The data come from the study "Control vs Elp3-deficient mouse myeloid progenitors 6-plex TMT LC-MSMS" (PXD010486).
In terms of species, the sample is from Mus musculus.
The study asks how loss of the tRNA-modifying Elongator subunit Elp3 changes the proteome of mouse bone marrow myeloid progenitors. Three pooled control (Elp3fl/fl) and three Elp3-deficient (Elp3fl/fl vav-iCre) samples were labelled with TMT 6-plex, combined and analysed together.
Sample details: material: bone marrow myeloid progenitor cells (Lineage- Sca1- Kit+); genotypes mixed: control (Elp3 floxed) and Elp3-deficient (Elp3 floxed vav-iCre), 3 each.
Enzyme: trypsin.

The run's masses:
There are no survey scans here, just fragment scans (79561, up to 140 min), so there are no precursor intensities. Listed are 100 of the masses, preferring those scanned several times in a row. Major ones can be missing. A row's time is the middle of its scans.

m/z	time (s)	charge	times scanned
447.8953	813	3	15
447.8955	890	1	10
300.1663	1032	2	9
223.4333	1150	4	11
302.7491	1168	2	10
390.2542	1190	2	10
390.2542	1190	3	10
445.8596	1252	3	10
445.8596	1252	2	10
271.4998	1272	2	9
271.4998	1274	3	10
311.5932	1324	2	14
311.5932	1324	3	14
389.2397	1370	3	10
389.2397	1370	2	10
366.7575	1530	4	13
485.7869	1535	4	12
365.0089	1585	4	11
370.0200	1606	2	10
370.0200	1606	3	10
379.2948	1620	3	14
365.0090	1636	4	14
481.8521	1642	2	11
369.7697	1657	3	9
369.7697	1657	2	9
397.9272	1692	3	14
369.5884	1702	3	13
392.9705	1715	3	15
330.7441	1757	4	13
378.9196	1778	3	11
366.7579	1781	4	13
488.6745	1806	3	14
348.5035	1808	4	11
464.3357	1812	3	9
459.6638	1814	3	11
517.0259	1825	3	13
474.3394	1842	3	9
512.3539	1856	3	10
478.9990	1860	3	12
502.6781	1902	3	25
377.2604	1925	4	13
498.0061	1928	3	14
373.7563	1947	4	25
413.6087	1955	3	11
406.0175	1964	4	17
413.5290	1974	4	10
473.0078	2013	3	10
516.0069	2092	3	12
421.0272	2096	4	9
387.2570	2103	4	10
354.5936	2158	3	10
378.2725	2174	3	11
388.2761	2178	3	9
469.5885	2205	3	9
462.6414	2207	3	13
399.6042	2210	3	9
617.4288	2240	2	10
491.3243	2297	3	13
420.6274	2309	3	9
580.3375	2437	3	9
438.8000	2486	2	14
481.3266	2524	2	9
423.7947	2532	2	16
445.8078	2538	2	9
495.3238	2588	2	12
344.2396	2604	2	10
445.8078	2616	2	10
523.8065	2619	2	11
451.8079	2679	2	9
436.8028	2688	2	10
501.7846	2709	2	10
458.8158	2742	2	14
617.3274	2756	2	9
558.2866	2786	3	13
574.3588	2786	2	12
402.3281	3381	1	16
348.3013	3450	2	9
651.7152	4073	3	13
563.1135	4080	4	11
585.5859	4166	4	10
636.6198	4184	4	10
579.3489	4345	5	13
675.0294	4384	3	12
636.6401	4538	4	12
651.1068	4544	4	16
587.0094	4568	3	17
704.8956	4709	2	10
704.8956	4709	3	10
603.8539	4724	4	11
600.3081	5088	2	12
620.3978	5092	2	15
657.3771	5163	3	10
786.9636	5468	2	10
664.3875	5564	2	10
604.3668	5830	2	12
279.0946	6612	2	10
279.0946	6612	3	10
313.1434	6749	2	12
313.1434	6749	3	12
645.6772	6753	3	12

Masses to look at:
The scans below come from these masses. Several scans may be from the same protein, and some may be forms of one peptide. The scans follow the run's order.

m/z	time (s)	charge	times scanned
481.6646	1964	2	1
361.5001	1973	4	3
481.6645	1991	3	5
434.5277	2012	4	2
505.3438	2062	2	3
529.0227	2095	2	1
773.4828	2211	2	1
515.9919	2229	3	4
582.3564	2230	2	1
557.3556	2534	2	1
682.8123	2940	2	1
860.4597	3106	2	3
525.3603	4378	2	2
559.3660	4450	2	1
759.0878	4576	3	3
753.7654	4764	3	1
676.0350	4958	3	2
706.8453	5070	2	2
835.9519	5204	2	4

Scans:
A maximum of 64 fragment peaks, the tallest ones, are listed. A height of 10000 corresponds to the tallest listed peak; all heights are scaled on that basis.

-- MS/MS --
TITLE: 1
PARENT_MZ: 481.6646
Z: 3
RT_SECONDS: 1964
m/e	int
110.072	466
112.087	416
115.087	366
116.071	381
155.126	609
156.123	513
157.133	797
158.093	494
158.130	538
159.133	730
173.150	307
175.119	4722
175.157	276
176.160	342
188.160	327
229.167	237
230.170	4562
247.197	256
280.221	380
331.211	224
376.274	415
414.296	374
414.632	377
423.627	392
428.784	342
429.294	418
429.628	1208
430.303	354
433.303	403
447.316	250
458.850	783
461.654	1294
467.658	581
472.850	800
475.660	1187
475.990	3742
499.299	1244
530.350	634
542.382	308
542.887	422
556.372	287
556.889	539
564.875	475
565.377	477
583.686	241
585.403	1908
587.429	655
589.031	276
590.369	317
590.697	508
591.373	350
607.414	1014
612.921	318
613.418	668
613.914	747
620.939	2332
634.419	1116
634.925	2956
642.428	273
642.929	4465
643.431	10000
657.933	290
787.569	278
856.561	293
Candidates, best first:
1) [TMT6plex]-K[TMT6plex]K[TMT6plex]PAGVR 0.95
Annotation: 175.12 -> y_1, 331.21 -> y_3, 499.30 -> y_5, 856.56 -> y_6, 428.78 -> y_6^2, 587.43 -> b_1, 472.85 -> b_2^2, 556.89 -> b_4^2, 585.40 -> b_5^2, 158.09 -> y_1-17, 475.66 -> precursor-18^3, 475.99 -> precursor-17^3, 112.09 -> Imm-R-17, 230.17 -> cleaved tag

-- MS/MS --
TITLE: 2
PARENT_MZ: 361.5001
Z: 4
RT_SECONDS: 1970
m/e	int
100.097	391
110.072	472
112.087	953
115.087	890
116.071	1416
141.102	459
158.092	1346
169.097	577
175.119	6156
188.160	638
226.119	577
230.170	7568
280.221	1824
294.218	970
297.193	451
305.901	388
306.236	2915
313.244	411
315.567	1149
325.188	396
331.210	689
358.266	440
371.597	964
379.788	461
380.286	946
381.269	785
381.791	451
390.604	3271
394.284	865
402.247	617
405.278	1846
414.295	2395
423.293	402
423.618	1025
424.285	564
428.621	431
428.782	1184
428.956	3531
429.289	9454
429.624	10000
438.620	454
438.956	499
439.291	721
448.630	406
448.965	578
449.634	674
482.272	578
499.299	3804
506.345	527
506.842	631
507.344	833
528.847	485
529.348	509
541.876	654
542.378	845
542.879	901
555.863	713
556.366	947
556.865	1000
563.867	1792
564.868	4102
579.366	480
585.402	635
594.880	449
The same neutral mass as scan 1, in a different charge state and at about the same time. The peaks in common include scan 1's b_5^2, y_1, y_3, y_5 and y_6^2.
Candidates, best first:
1) [TMT6plex]-K[TMT6plex]K[TMT6plex]PAGVR 0.99
Annotation: 175.12 -> y_1, 331.21 -> y_3, 402.25 -> y_4, 499.30 -> y_5, 428.78 -> y_6^2, 294.22 -> b_1^2, 315.57 -> b_2^3, 371.60 -> b_4^3, 585.40 -> b_5^2, 390.60 -> b_5^3, 158.09 -> y_1-17, 482.27 -> y_5-17, 226.12 -> int(PAG), 325.19 -> int(PAGV), 112.09 -> Imm-R-17, 230.17 -> cleaved tag

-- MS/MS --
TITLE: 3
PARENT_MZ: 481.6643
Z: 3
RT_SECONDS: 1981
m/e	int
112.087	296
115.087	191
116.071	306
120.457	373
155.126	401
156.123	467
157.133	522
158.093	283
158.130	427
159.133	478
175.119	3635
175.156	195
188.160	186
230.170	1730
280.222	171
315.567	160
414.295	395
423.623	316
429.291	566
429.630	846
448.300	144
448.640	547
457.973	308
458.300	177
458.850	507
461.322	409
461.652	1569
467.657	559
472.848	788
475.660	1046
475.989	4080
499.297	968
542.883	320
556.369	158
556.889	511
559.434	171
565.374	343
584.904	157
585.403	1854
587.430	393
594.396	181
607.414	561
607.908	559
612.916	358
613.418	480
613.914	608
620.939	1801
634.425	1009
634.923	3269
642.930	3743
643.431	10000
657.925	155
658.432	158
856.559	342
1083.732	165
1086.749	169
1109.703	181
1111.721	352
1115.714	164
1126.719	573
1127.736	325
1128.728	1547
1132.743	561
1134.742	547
Same neutral mass as scan 2, at another charge and at about the same time. The peaks in common include that scan's b_5^2, y_1 and y_5.
Candidates, best first:
1) [TMT6plex]-K[TMT6plex]K[TMT6plex]PAGVR 0.95
Annotation: 175.12 -> y_1, 499.30 -> y_5, 856.56 -> y_6, 587.43 -> b_1, 472.85 -> b_2^2, 556.89 -> b_4^2, 585.40 -> b_5^2, 158.09 -> y_1-17, 559.43 -> a_1, 475.66 -> precursor-18^3, 475.99 -> precursor-17^3, 112.09 -> Imm-R-17, 230.17 -> cleaved tag

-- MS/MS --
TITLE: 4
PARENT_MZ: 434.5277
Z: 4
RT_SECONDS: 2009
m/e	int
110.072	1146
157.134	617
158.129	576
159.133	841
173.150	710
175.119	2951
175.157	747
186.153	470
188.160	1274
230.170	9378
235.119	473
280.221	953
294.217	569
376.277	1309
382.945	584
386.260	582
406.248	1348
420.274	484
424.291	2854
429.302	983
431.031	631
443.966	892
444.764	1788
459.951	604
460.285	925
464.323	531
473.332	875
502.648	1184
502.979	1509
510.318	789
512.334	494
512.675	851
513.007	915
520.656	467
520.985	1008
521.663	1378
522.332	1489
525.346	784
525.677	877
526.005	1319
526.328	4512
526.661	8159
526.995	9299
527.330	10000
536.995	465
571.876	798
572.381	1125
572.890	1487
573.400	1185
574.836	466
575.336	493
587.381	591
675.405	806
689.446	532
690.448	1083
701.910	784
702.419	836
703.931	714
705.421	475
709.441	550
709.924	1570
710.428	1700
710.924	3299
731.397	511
Candidates, best first:
1) [TMT6plex]-K[TMT6plex]EGDGK[TMT6plex]GK[TMT6plex] 0.45
2) [TMT6plex]-K[TMT6plex]EDK[TMT6plex]NGK[TMT6plex] 0.10
3) another sequence or form 0.45
Different peptides fit this precursor.
Annotation, assuming the first: 376.28 -> y_1, 424.29 -> y_4^2, 510.32 -> y_6^2, 574.84 -> y_7^2, 294.22 -> b_1^2, 444.76 -> b_4^2, 230.17 -> cleaved tag, 575.34 -> y_7^2+i

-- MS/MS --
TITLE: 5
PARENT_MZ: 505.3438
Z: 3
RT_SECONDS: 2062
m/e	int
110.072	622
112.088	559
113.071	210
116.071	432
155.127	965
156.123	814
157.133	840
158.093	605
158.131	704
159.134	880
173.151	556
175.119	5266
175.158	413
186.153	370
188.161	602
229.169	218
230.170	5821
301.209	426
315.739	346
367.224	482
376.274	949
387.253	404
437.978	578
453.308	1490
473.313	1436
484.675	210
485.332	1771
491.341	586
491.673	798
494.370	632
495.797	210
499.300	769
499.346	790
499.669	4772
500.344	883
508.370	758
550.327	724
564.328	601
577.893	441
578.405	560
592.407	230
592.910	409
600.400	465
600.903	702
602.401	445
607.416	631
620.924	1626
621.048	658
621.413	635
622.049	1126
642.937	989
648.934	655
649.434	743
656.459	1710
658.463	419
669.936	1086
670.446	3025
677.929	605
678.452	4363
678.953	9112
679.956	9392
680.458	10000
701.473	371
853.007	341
Relative to scan 1, this peptide measures about 71.04 Da heavier. Recurring here: scan 1's y_1 and y_5. Shifted by that mass, divided by the ion's charge: scan 1's b_1 to 658.46 (b_2 here), b_2^2 to 508.37 (b_3^2 here), b_4^2 to 592.41 (b_5^2 here), b_5^2 to 620.92 (b_6^2 here).
Candidates, best first:
1) [TMT6plex]-AK[TMT6plex]K[TMT6plex]PAGVR 0.98
Annotation: 175.12 -> y_1, 499.30 -> y_5, 607.42 -> y_7^2, 301.21 -> b_1, 658.46 -> b_2, 508.37 -> b_3^2, 592.41 -> b_5^2, 620.92 -> b_6^2, 670.45 -> b_7^2, 158.09 -> y_1-17, 499.35 -> precursor-18^3, 499.67 -> precursor-17^3, 112.09 -> Imm-R-17, 230.17 -> cleaved tag

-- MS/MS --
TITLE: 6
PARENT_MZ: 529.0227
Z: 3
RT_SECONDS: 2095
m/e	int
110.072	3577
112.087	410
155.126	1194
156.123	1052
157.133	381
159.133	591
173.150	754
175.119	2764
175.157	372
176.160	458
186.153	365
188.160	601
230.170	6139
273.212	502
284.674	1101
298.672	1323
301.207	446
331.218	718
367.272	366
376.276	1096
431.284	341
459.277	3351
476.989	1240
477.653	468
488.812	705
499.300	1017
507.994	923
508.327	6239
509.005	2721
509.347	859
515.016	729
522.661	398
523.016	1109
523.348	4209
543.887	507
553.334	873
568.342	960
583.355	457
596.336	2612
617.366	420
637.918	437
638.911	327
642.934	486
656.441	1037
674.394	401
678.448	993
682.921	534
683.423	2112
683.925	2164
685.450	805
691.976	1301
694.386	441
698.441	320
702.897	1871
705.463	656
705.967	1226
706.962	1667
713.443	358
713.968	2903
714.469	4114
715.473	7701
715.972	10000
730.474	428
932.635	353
Compared with scan 5, the neutral mass is about 71.04 Da heavier. Recurring here: scan 5's b_1, y_1 and y_5. Moved by the same mass, divided by the ion's charge: scan 5's b_3^2 to 543.89 (b_4^2 here), b_6^2 to 656.44 (b_7^2 here), b_7^2 to 705.97 (b_8^2 here), y_7^2 to 642.93 (y_8^2 here).
Candidates, best first:
1) [TMT6plex]-AAK[TMT6plex]K[TMT6plex]PAGVR 0.90
Annotation: 175.12 -> y_1, 499.30 -> y_5, 642.93 -> y_8^2, 301.21 -> b_1, 543.89 -> b_4^2, 656.44 -> b_7^2, 705.97 -> b_8^2, 273.21 -> a_1, 523.02 -> precursor-18^3, 523.35 -> precursor-17^3, 112.09 -> Imm-R-17, 230.17 -> cleaved tag

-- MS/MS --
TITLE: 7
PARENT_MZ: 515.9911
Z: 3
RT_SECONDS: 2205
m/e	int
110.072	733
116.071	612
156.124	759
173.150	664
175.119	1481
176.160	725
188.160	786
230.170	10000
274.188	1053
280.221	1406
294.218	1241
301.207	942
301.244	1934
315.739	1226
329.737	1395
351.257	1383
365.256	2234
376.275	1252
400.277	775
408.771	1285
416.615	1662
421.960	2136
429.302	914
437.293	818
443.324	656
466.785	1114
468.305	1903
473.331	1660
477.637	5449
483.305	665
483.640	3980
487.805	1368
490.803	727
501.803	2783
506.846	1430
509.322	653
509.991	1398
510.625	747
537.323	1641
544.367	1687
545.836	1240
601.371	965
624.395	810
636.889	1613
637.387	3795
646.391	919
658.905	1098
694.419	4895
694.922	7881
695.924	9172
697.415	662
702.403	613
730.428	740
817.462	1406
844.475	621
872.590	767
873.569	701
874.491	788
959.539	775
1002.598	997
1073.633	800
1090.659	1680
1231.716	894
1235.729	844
Candidates, best first:
1) [TMT6plex]-K[TMT6plex]AASGEAK[TMT6plex]P 0.99
Annotation: 116.07 -> y_1, 473.33 -> y_2, 544.37 -> y_3, 730.43 -> y_5, 817.46 -> y_6, 959.54 -> y_8, 294.22 -> b_1^2, 329.74 -> b_2^2, 365.26 -> b_3^2, 408.77 -> b_4^2, 1002.60 -> b_6, 501.80 -> b_6^2, 1073.63 -> b_7, 537.32 -> b_7^2, 509.99 -> precursor-18^3, 230.17 -> cleaved tag

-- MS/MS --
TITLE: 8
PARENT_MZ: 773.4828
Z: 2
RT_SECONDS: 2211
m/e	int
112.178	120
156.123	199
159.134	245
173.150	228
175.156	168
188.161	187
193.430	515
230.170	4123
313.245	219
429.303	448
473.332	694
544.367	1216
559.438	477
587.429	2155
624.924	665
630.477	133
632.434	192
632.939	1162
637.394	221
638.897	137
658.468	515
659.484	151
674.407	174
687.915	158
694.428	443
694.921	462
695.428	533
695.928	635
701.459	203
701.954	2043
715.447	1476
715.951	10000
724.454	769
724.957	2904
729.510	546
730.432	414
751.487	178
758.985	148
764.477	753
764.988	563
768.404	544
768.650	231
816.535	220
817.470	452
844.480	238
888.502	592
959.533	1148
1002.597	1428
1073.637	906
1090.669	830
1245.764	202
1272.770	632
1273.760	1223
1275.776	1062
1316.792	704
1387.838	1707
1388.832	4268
Same neutral mass as scan 7, in a different charge state and at about the same time. Shared peaks include that scan's b_6, b_7, y_2, y_3, y_5, y_6 and y_8.
Candidates, best first:
1) [TMT6plex]-K[TMT6plex]AASGEAK[TMT6plex]P 0.99
Annotation: 473.33 -> y_2, 544.37 -> y_3, 730.43 -> y_5, 817.47 -> y_6, 888.50 -> y_7, 959.53 -> y_8, 587.43 -> b_1, 658.47 -> b_2, 729.51 -> b_3, 816.54 -> b_4, 1002.60 -> b_6, 1073.64 -> b_7, 715.95 -> b_8^2, 559.44 -> a_1, 630.48 -> a_2, 764.48 -> precursor-18^2, 429.30 -> int(AK[TMT6plex]), 230.17 -> cleaved tag

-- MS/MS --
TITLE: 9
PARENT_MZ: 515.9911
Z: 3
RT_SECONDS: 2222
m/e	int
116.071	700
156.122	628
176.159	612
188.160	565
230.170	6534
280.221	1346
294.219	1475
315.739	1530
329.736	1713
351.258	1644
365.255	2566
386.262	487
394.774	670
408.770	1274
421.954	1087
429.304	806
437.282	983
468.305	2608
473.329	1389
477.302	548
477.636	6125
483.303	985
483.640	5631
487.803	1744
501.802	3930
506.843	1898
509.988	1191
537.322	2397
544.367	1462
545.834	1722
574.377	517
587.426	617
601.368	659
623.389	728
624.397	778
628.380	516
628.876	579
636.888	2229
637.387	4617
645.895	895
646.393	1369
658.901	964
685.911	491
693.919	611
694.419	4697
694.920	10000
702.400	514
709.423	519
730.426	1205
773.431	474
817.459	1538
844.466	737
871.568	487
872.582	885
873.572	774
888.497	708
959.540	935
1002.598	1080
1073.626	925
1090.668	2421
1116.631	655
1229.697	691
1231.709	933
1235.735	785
Same precursor as scan 7 and at about the same time. The peaks in common include scan 7's b_7, b_7^2, y_1, y_2, y_3, y_5, y_6 and y_8.
Candidates, best first:
1) [TMT6plex]-K[TMT6plex]AASGEAK[TMT6plex]P 0.99
Annotation: 116.07 -> y_1, 473.33 -> y_2, 544.37 -> y_3, 730.43 -> y_5, 817.46 -> y_6, 888.50 -> y_7, 959.54 -> y_8, 587.43 -> b_1, 294.22 -> b_1^2, 329.74 -> b_2^2, 365.26 -> b_3^2, 408.77 -> b_4^2, 437.28 -> b_5^2, 1002.60 -> b_6, 501.80 -> b_6^2, 1073.63 -> b_7, 537.32 -> b_7^2, 509.99 -> precursor-18^3, 230.17 -> cleaved tag

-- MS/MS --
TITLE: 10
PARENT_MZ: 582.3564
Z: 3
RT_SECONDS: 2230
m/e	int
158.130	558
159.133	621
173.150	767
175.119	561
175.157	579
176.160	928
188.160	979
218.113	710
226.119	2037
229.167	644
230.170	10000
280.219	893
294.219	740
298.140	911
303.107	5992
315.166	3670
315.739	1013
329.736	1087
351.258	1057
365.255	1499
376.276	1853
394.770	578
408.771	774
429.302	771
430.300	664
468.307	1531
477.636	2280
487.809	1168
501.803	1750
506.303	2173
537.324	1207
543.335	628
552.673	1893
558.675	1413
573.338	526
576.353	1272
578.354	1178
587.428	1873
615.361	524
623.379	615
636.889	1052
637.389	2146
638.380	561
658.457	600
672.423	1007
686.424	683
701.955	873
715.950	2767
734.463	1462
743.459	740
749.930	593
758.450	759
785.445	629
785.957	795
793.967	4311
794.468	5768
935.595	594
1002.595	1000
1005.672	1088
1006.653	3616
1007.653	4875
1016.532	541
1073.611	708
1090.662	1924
Compared with scan 7, this peptide measures about 199.10 Da heavier. Recurring here: scan 7's b_1^2, b_2^2, b_3^2, b_4^2, b_6, b_6^2 and b_7^2. Shifted by that mass: that scan's y_1 to 315.17 (y_3 here), y_2 to 672.42 (y_4 here), y_3 to 743.46 (y_5 here).
Candidates, best first:
1) [TMT6plex]-K[TMT6plex]AASGEAK[TMT6plex]PQA 0.99
Annotation: 218.11 -> y_2, 315.17 -> y_3, 672.42 -> y_4, 743.46 -> y_5, 587.43 -> b_1, 294.22 -> b_1^2, 329.74 -> b_2^2, 365.26 -> b_3^2, 408.77 -> b_4^2, 1002.60 -> b_6, 501.80 -> b_6^2, 537.32 -> b_7^2, 715.95 -> b_8^2, 298.14 -> y_3-17, 576.35 -> precursor-18^3, 230.17 -> cleaved tag

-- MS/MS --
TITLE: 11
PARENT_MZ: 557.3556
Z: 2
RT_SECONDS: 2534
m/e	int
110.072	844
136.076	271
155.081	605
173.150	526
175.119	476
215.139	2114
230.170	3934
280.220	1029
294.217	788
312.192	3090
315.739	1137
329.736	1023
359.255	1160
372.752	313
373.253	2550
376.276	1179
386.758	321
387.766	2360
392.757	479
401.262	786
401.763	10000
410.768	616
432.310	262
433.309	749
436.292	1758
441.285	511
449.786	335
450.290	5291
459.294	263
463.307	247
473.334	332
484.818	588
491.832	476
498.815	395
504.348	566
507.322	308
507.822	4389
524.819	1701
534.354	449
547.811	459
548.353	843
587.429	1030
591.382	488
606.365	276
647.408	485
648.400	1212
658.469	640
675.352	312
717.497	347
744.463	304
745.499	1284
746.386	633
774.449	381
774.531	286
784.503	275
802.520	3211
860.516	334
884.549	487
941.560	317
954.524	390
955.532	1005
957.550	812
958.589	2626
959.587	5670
Candidates, best first:
1) [TMT6plex]-K[TMT6plex]ASGPPV 0.98
Annotation: 215.14 -> y_2, 312.19 -> y_3, 587.43 -> b_1, 658.47 -> b_2, 745.50 -> b_3, 802.52 -> b_4, 401.76 -> b_4^2, 450.29 -> b_5^2, 498.82 -> b_6^2, 784.50 -> b_4-18, 392.76 -> b_4-18^2, 441.29 -> b_5-18^2, 717.50 -> a_3, 548.35 -> precursor-18^2, 230.17 -> cleaved tag

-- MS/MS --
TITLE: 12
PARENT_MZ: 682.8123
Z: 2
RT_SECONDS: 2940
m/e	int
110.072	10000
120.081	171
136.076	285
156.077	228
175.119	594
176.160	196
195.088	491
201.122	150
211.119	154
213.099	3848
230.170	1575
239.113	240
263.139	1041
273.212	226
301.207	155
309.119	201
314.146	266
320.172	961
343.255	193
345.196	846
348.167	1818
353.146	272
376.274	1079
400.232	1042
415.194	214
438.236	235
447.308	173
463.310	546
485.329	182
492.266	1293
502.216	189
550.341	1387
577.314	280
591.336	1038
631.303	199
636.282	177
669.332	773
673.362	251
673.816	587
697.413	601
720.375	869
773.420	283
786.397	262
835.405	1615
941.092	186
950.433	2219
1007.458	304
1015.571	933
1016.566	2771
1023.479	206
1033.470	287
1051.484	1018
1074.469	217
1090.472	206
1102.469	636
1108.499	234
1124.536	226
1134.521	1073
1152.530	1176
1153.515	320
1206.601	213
Candidates, best first:
1) [TMT6plex]-DFVEDDTTHG 0.99
Annotation: 213.10 -> y_2, 314.15 -> y_3, 415.19 -> y_4, 345.20 -> b_1, 492.27 -> b_2, 591.34 -> b_3, 720.38 -> b_4, 835.41 -> b_5, 950.43 -> b_6, 1051.48 -> b_7, 1152.53 -> b_8, 195.09 -> y_2-18, 1033.47 -> b_7-18, 1134.52 -> b_8-18, 1023.48 -> a_7, 1124.54 -> a_8, 673.82 -> precursor-18^2, 211.12 -> int(TH-28), 239.11 -> int(TH), 110.07 -> Imm-H, 120.08 -> Imm-F, 230.17 -> cleaved tag

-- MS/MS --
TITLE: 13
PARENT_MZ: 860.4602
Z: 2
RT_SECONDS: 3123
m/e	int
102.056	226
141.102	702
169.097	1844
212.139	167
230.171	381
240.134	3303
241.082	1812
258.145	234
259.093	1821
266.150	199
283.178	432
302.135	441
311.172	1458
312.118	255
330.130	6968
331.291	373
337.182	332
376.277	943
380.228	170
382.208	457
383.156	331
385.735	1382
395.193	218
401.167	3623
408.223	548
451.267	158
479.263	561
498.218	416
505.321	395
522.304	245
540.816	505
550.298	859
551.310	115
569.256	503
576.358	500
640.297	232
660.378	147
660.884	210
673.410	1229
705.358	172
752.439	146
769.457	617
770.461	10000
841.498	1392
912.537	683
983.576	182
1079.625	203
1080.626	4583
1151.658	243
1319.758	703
Candidates, best first:
1) [Acetyl]-SEAAPAAPAAAPPAEK[TMT6plex] 0.99
Annotation: 376.28 -> y_1, 505.32 -> y_2, 576.36 -> y_3, 673.41 -> y_4, 770.46 -> y_5, 841.50 -> y_6, 912.54 -> y_7, 983.58 -> y_8, 1080.63 -> y_9, 540.82 -> y_9^2, 1151.66 -> y_10, 1319.76 -> y_12, 660.38 -> y_12^2, 259.09 -> b_2, 330.13 -> b_3, 401.17 -> b_4, 498.22 -> b_5, 569.26 -> b_6, 640.30 -> b_7, 241.08 -> b_2-18, 312.12 -> b_3-18, 383.16 -> b_4-18, 102.06 -> a_1, 302.14 -> a_3, 141.10 -> int(AP-28), 169.10 -> int(AP), 240.13 -> int(AAP), 266.15 -> int(APP), 311.17 -> int(AAPA), 395.19 -> int(PPAE), 408.22 -> int(PAAPA), 479.26 -> int(PAAPAA), 230.17 -> cleaved tag, 660.88 -> y_12^2+i

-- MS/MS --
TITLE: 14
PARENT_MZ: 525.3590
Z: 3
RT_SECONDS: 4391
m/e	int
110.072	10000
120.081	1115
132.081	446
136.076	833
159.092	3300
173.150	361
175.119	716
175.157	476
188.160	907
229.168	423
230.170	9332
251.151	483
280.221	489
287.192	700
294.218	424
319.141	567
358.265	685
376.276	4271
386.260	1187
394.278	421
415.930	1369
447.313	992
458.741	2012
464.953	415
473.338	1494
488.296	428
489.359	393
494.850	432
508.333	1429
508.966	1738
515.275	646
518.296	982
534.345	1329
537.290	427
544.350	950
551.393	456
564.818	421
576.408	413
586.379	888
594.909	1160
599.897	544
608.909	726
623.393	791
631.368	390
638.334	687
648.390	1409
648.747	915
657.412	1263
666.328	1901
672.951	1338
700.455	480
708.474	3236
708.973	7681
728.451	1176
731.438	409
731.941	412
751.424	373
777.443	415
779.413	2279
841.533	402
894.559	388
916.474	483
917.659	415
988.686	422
Candidates, best first:
1) [TMT6plex]-GVSLAALK[TMT6plex]K[TMT6plex] 0.99
Annotation: 376.28 -> y_1, 917.66 -> y_4, 988.69 -> y_5, 494.85 -> y_5^2, 551.39 -> y_6^2, 594.91 -> y_7^2, 287.19 -> b_1, 386.26 -> b_2, 586.38 -> b_4, 657.41 -> b_5, 728.45 -> b_6, 841.53 -> b_7, 599.90 -> b_8^2, 358.27 -> a_2, 700.46 -> a_6, 230.17 -> cleaved tag

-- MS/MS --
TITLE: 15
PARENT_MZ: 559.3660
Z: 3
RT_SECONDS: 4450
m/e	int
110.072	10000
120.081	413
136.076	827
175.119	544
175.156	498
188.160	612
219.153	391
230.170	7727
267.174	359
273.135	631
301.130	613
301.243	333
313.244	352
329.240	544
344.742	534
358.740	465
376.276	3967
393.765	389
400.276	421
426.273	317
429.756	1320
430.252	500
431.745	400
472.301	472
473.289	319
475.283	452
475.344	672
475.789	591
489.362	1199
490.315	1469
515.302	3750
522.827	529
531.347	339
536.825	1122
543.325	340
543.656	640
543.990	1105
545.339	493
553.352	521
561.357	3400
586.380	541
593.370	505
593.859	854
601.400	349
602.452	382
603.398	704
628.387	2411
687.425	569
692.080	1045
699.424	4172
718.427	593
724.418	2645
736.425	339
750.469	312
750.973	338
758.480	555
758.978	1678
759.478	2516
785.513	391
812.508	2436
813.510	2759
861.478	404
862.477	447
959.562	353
Candidates, best first:
1) [TMT6plex]-K[TMT6plex]ELNEILK[TMT6plex] via the M+2 peak 0.35
2) [TMT6plex]-EK[TMT6plex]INELLK[TMT6plex] via the M+2 peak 0.30
3) another sequence or form 0.35
Different peptides fit this precursor.
Annotation, assuming the first: 376.28 -> y_1, 489.36 -> y_2, 602.45 -> y_3, 358.74 -> b_2^2, 472.30 -> b_4^2, 536.83 -> b_5^2, 593.37 -> b_6^2, 230.17 -> cleaved tag

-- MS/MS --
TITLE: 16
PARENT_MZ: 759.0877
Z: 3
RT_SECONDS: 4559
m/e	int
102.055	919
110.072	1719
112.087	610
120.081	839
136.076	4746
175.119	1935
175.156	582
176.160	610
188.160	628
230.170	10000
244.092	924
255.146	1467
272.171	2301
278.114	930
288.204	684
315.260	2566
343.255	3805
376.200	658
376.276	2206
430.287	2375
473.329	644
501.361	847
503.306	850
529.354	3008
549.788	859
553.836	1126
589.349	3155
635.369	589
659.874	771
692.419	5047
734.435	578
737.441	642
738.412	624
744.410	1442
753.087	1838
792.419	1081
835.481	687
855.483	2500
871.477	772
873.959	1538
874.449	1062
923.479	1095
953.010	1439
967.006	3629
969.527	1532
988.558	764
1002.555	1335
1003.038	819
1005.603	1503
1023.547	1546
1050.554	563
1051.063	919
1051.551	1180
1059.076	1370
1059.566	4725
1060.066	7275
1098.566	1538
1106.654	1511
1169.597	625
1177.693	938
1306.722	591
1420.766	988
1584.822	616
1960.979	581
Candidates, best first:
1) [TMT6plex]-ISVYYNEATGGK[TMT6plex]YVPR 0.99
Annotation: 175.12 -> y_1, 272.17 -> y_2, 1005.60 -> y_7, 503.31 -> y_7^2, 1106.65 -> y_8, 553.84 -> y_8^2, 1177.69 -> y_9, 589.35 -> y_9^2, 1306.72 -> y_10, 1420.77 -> y_11, 792.42 -> y_12^2, 873.96 -> y_13^2, 923.48 -> y_14^2, 967.01 -> y_15^2, 343.26 -> b_1, 430.29 -> b_2, 529.35 -> b_3, 692.42 -> b_4, 855.48 -> b_5, 969.53 -> b_6, 1098.57 -> b_7, 1169.60 -> b_8, 871.48 -> b_12^2, 953.01 -> b_13^2, 1002.56 -> b_14^2, 1051.06 -> b_15^2, 255.15 -> y_2-17, 315.26 -> a_1, 501.36 -> a_3, 753.09 -> precursor-18^3, 244.09 -> int(NE), 278.11 -> int(YN), 635.37 -> int(GGK[TMT6plex]Y), 102.06 -> Imm-E, 112.09 -> Imm-R-17, 136.08 -> Imm-Y, 230.17 -> cleaved tag

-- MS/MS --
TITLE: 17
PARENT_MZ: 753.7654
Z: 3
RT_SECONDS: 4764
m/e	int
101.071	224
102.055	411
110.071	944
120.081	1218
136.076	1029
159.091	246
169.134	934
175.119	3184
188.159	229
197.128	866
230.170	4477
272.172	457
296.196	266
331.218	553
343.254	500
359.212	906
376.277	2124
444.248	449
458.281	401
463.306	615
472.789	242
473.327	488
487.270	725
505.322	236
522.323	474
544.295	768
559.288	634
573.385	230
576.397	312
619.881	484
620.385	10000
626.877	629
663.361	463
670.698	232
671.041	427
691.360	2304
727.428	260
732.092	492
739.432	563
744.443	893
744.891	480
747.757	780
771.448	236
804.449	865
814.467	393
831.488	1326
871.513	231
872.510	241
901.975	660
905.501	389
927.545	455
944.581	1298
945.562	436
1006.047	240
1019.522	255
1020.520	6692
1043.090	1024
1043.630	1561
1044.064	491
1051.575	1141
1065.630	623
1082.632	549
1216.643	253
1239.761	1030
Candidates, best first:
1) [TMT6plex]-EQGFITDPVVLSPK[TMT6plex]DR 0.99
Annotation: 175.12 -> y_1, 831.49 -> y_5, 944.58 -> y_6, 472.79 -> y_6^2, 1043.63 -> y_7, 522.32 -> y_7^2, 1239.76 -> y_9, 620.39 -> y_9^2, 359.21 -> b_1, 487.27 -> b_2, 544.30 -> b_3, 691.36 -> b_4, 804.45 -> b_5, 905.50 -> b_6, 1020.52 -> b_7, 1216.64 -> b_9, 1043.09 -> b_15^2, 727.43 -> y_4-17, 814.47 -> y_5-17, 927.55 -> y_6-17, 331.22 -> a_1, 747.76 -> precursor-18^3, 169.13 -> int(PV-28), 197.13 -> int(PV), 296.20 -> int(PVV), 101.07 -> Imm-Q, 102.06 -> Imm-E, 120.08 -> Imm-F, 230.17 -> cleaved tag

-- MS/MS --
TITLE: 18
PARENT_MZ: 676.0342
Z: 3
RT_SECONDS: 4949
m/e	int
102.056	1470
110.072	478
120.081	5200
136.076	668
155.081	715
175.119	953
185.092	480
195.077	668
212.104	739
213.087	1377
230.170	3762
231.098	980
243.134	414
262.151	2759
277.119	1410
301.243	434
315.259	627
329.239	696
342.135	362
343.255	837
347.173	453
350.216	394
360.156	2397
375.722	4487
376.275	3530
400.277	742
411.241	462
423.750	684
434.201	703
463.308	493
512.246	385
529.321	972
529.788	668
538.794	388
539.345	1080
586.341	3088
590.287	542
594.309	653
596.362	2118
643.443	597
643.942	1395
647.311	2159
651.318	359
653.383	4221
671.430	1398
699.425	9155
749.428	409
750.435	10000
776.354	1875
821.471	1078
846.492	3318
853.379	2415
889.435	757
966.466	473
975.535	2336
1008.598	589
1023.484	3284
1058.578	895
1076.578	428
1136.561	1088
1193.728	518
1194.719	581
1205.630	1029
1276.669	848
Candidates, best first:
1) [TMT6plex]-VAEGIFETEAPGGYK[TMT6plex] 0.99
Annotation: 376.28 -> y_1, 539.35 -> y_2, 596.36 -> y_3, 653.38 -> y_4, 750.44 -> y_5, 375.72 -> y_5^2, 821.47 -> y_6, 411.24 -> y_6^2, 329.24 -> b_1, 400.28 -> b_2, 529.32 -> b_3, 586.34 -> b_4, 699.43 -> b_5, 846.49 -> b_6, 975.54 -> b_7, 1076.58 -> b_8, 1205.63 -> b_9, 1276.67 -> b_10, 1058.58 -> b_8-18, 301.24 -> a_1, 671.43 -> a_5, 155.08 -> int(PG), 212.10 -> int(PGG), 213.09 -> int(ET-18), 231.10 -> int(ET), 277.12 -> int(FE), 102.06 -> Imm-E, 120.08 -> Imm-F, 136.08 -> Imm-Y, 230.17 -> cleaved tag

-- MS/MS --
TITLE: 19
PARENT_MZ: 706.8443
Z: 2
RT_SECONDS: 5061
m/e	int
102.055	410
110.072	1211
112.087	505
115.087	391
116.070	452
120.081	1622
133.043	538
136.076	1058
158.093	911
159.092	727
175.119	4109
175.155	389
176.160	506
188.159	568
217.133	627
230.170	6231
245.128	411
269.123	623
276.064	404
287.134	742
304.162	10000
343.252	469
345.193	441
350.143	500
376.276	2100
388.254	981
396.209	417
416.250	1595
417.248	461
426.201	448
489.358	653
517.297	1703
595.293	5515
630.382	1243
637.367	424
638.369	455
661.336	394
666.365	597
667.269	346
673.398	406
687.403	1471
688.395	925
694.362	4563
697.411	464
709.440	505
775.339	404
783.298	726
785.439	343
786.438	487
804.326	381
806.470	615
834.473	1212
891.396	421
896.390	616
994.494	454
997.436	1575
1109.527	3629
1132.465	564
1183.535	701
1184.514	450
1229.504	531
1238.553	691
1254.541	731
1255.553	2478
Candidates, best first:
1) [TMT6plex]-WTLGFC[Carbamidomethyl]DER 0.99
Annotation: 175.12 -> y_1, 304.16 -> y_2, 783.30 -> y_6, 896.39 -> y_7, 997.44 -> y_8, 416.25 -> b_1, 517.30 -> b_2, 630.38 -> b_3, 687.40 -> b_4, 834.47 -> b_5, 994.49 -> b_6, 1109.53 -> b_7, 158.09 -> y_1-17, 287.13 -> y_2-17, 388.25 -> a_1, 276.06 -> int(C[Carbamidomethyl]D), 102.06 -> Imm-E, 112.09 -> Imm-R-17, 120.08 -> Imm-F, 133.04 -> Imm-C(cam), 159.09 -> Imm-W, 230.17 -> cleaved tag

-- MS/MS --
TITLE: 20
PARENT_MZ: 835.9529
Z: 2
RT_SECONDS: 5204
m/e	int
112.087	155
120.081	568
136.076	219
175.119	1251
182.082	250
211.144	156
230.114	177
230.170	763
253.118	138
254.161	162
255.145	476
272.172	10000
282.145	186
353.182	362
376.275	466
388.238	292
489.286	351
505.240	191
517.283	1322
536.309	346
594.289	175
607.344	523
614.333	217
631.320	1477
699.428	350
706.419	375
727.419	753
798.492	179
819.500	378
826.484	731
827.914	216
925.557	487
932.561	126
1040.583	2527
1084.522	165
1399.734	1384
Candidates, best first:
1) [TMT6plex]-GTEPIVVDPFDPR 0.99
Annotation: 175.12 -> y_1, 272.17 -> y_2, 631.32 -> y_5, 388.24 -> b_2, 517.28 -> b_3, 614.33 -> b_4, 727.42 -> b_5, 826.48 -> b_6, 925.56 -> b_7, 1040.58 -> b_8, 1399.73 -> b_11, 254.16 -> y_2-18, 255.15 -> y_2-17, 489.29 -> a_3, 699.43 -> a_5, 798.49 -> a_6, 211.14 -> int(PI), 112.09 -> Imm-R-17, 120.08 -> Imm-F, 230.17 -> cleaved tag

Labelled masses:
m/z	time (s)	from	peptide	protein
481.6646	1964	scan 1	[TMT6plex]-K[TMT6plex]K[TMT6plex]PAGVR	H1-2
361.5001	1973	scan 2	[TMT6plex]-K[TMT6plex]K[TMT6plex]PAGVR	H1-2
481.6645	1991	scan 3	[TMT6plex]-K[TMT6plex]K[TMT6plex]PAGVR	H1-2
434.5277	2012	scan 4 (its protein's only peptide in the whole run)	[TMT6plex]-K[TMT6plex]EGDGK[TMT6plex]GK[TMT6plex] (only a guess)	Oxct1, if the peptide is right (rests on one peptide)
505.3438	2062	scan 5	[TMT6plex]-AK[TMT6plex]K[TMT6plex]PAGVR	H1-2
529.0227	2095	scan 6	[TMT6plex]-AAK[TMT6plex]K[TMT6plex]PAGVR	H1-2
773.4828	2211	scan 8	[TMT6plex]-K[TMT6plex]AASGEAK[TMT6plex]P	H1-2 (or a close relative)
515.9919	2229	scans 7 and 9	[TMT6plex]-K[TMT6plex]AASGEAK[TMT6plex]P	H1-2 (or a close relative)
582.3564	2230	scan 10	[TMT6plex]-K[TMT6plex]AASGEAK[TMT6plex]PQA	H1-2
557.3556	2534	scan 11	[TMT6plex]-K[TMT6plex]ASGPPV	H1-2 (or a close relative)
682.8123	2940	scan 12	[TMT6plex]-DFVEDDTTHG	Smc3
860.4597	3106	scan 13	[Acetyl]-SEAAPAAPAAAPPAEK[TMT6plex]	H1-2
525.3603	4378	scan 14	[TMT6plex]-GVSLAALK[TMT6plex]K[TMT6plex]	H1-2 (or a close relative)
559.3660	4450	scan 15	[TMT6plex]-K[TMT6plex]ELNEILK[TMT6plex] via the M+2 peak (only a guess)	-
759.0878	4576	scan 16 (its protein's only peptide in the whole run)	[TMT6plex]-ISVYYNEATGGK[TMT6plex]YVPR	Tubb5 (rests on one peptide)
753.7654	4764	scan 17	[TMT6plex]-EQGFITDPVVLSPK[TMT6plex]DR	Impdh2
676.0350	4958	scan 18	[TMT6plex]-VAEGIFETEAPGGYK[TMT6plex]	Glod4
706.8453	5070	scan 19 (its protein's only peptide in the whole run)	[TMT6plex]-WTLGFC[Carbamidomethyl]DER	Pgls (rests on one peptide)
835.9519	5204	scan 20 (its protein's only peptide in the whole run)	[TMT6plex]-GTEPIVVDPFDPR	Cbl (rests on one peptide)

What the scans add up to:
- Scans 1, 2, 3, 5, 6, 7, 8, 9, 10, 11, 13 and 14: 8 peptides of Histone H1.2 (H1-2, P15864). These scans cover residues 2-17, 24-32, 34-40, 56-64 and 110-120 of its 212 residues. 3 of the peptides could also come from a close relative.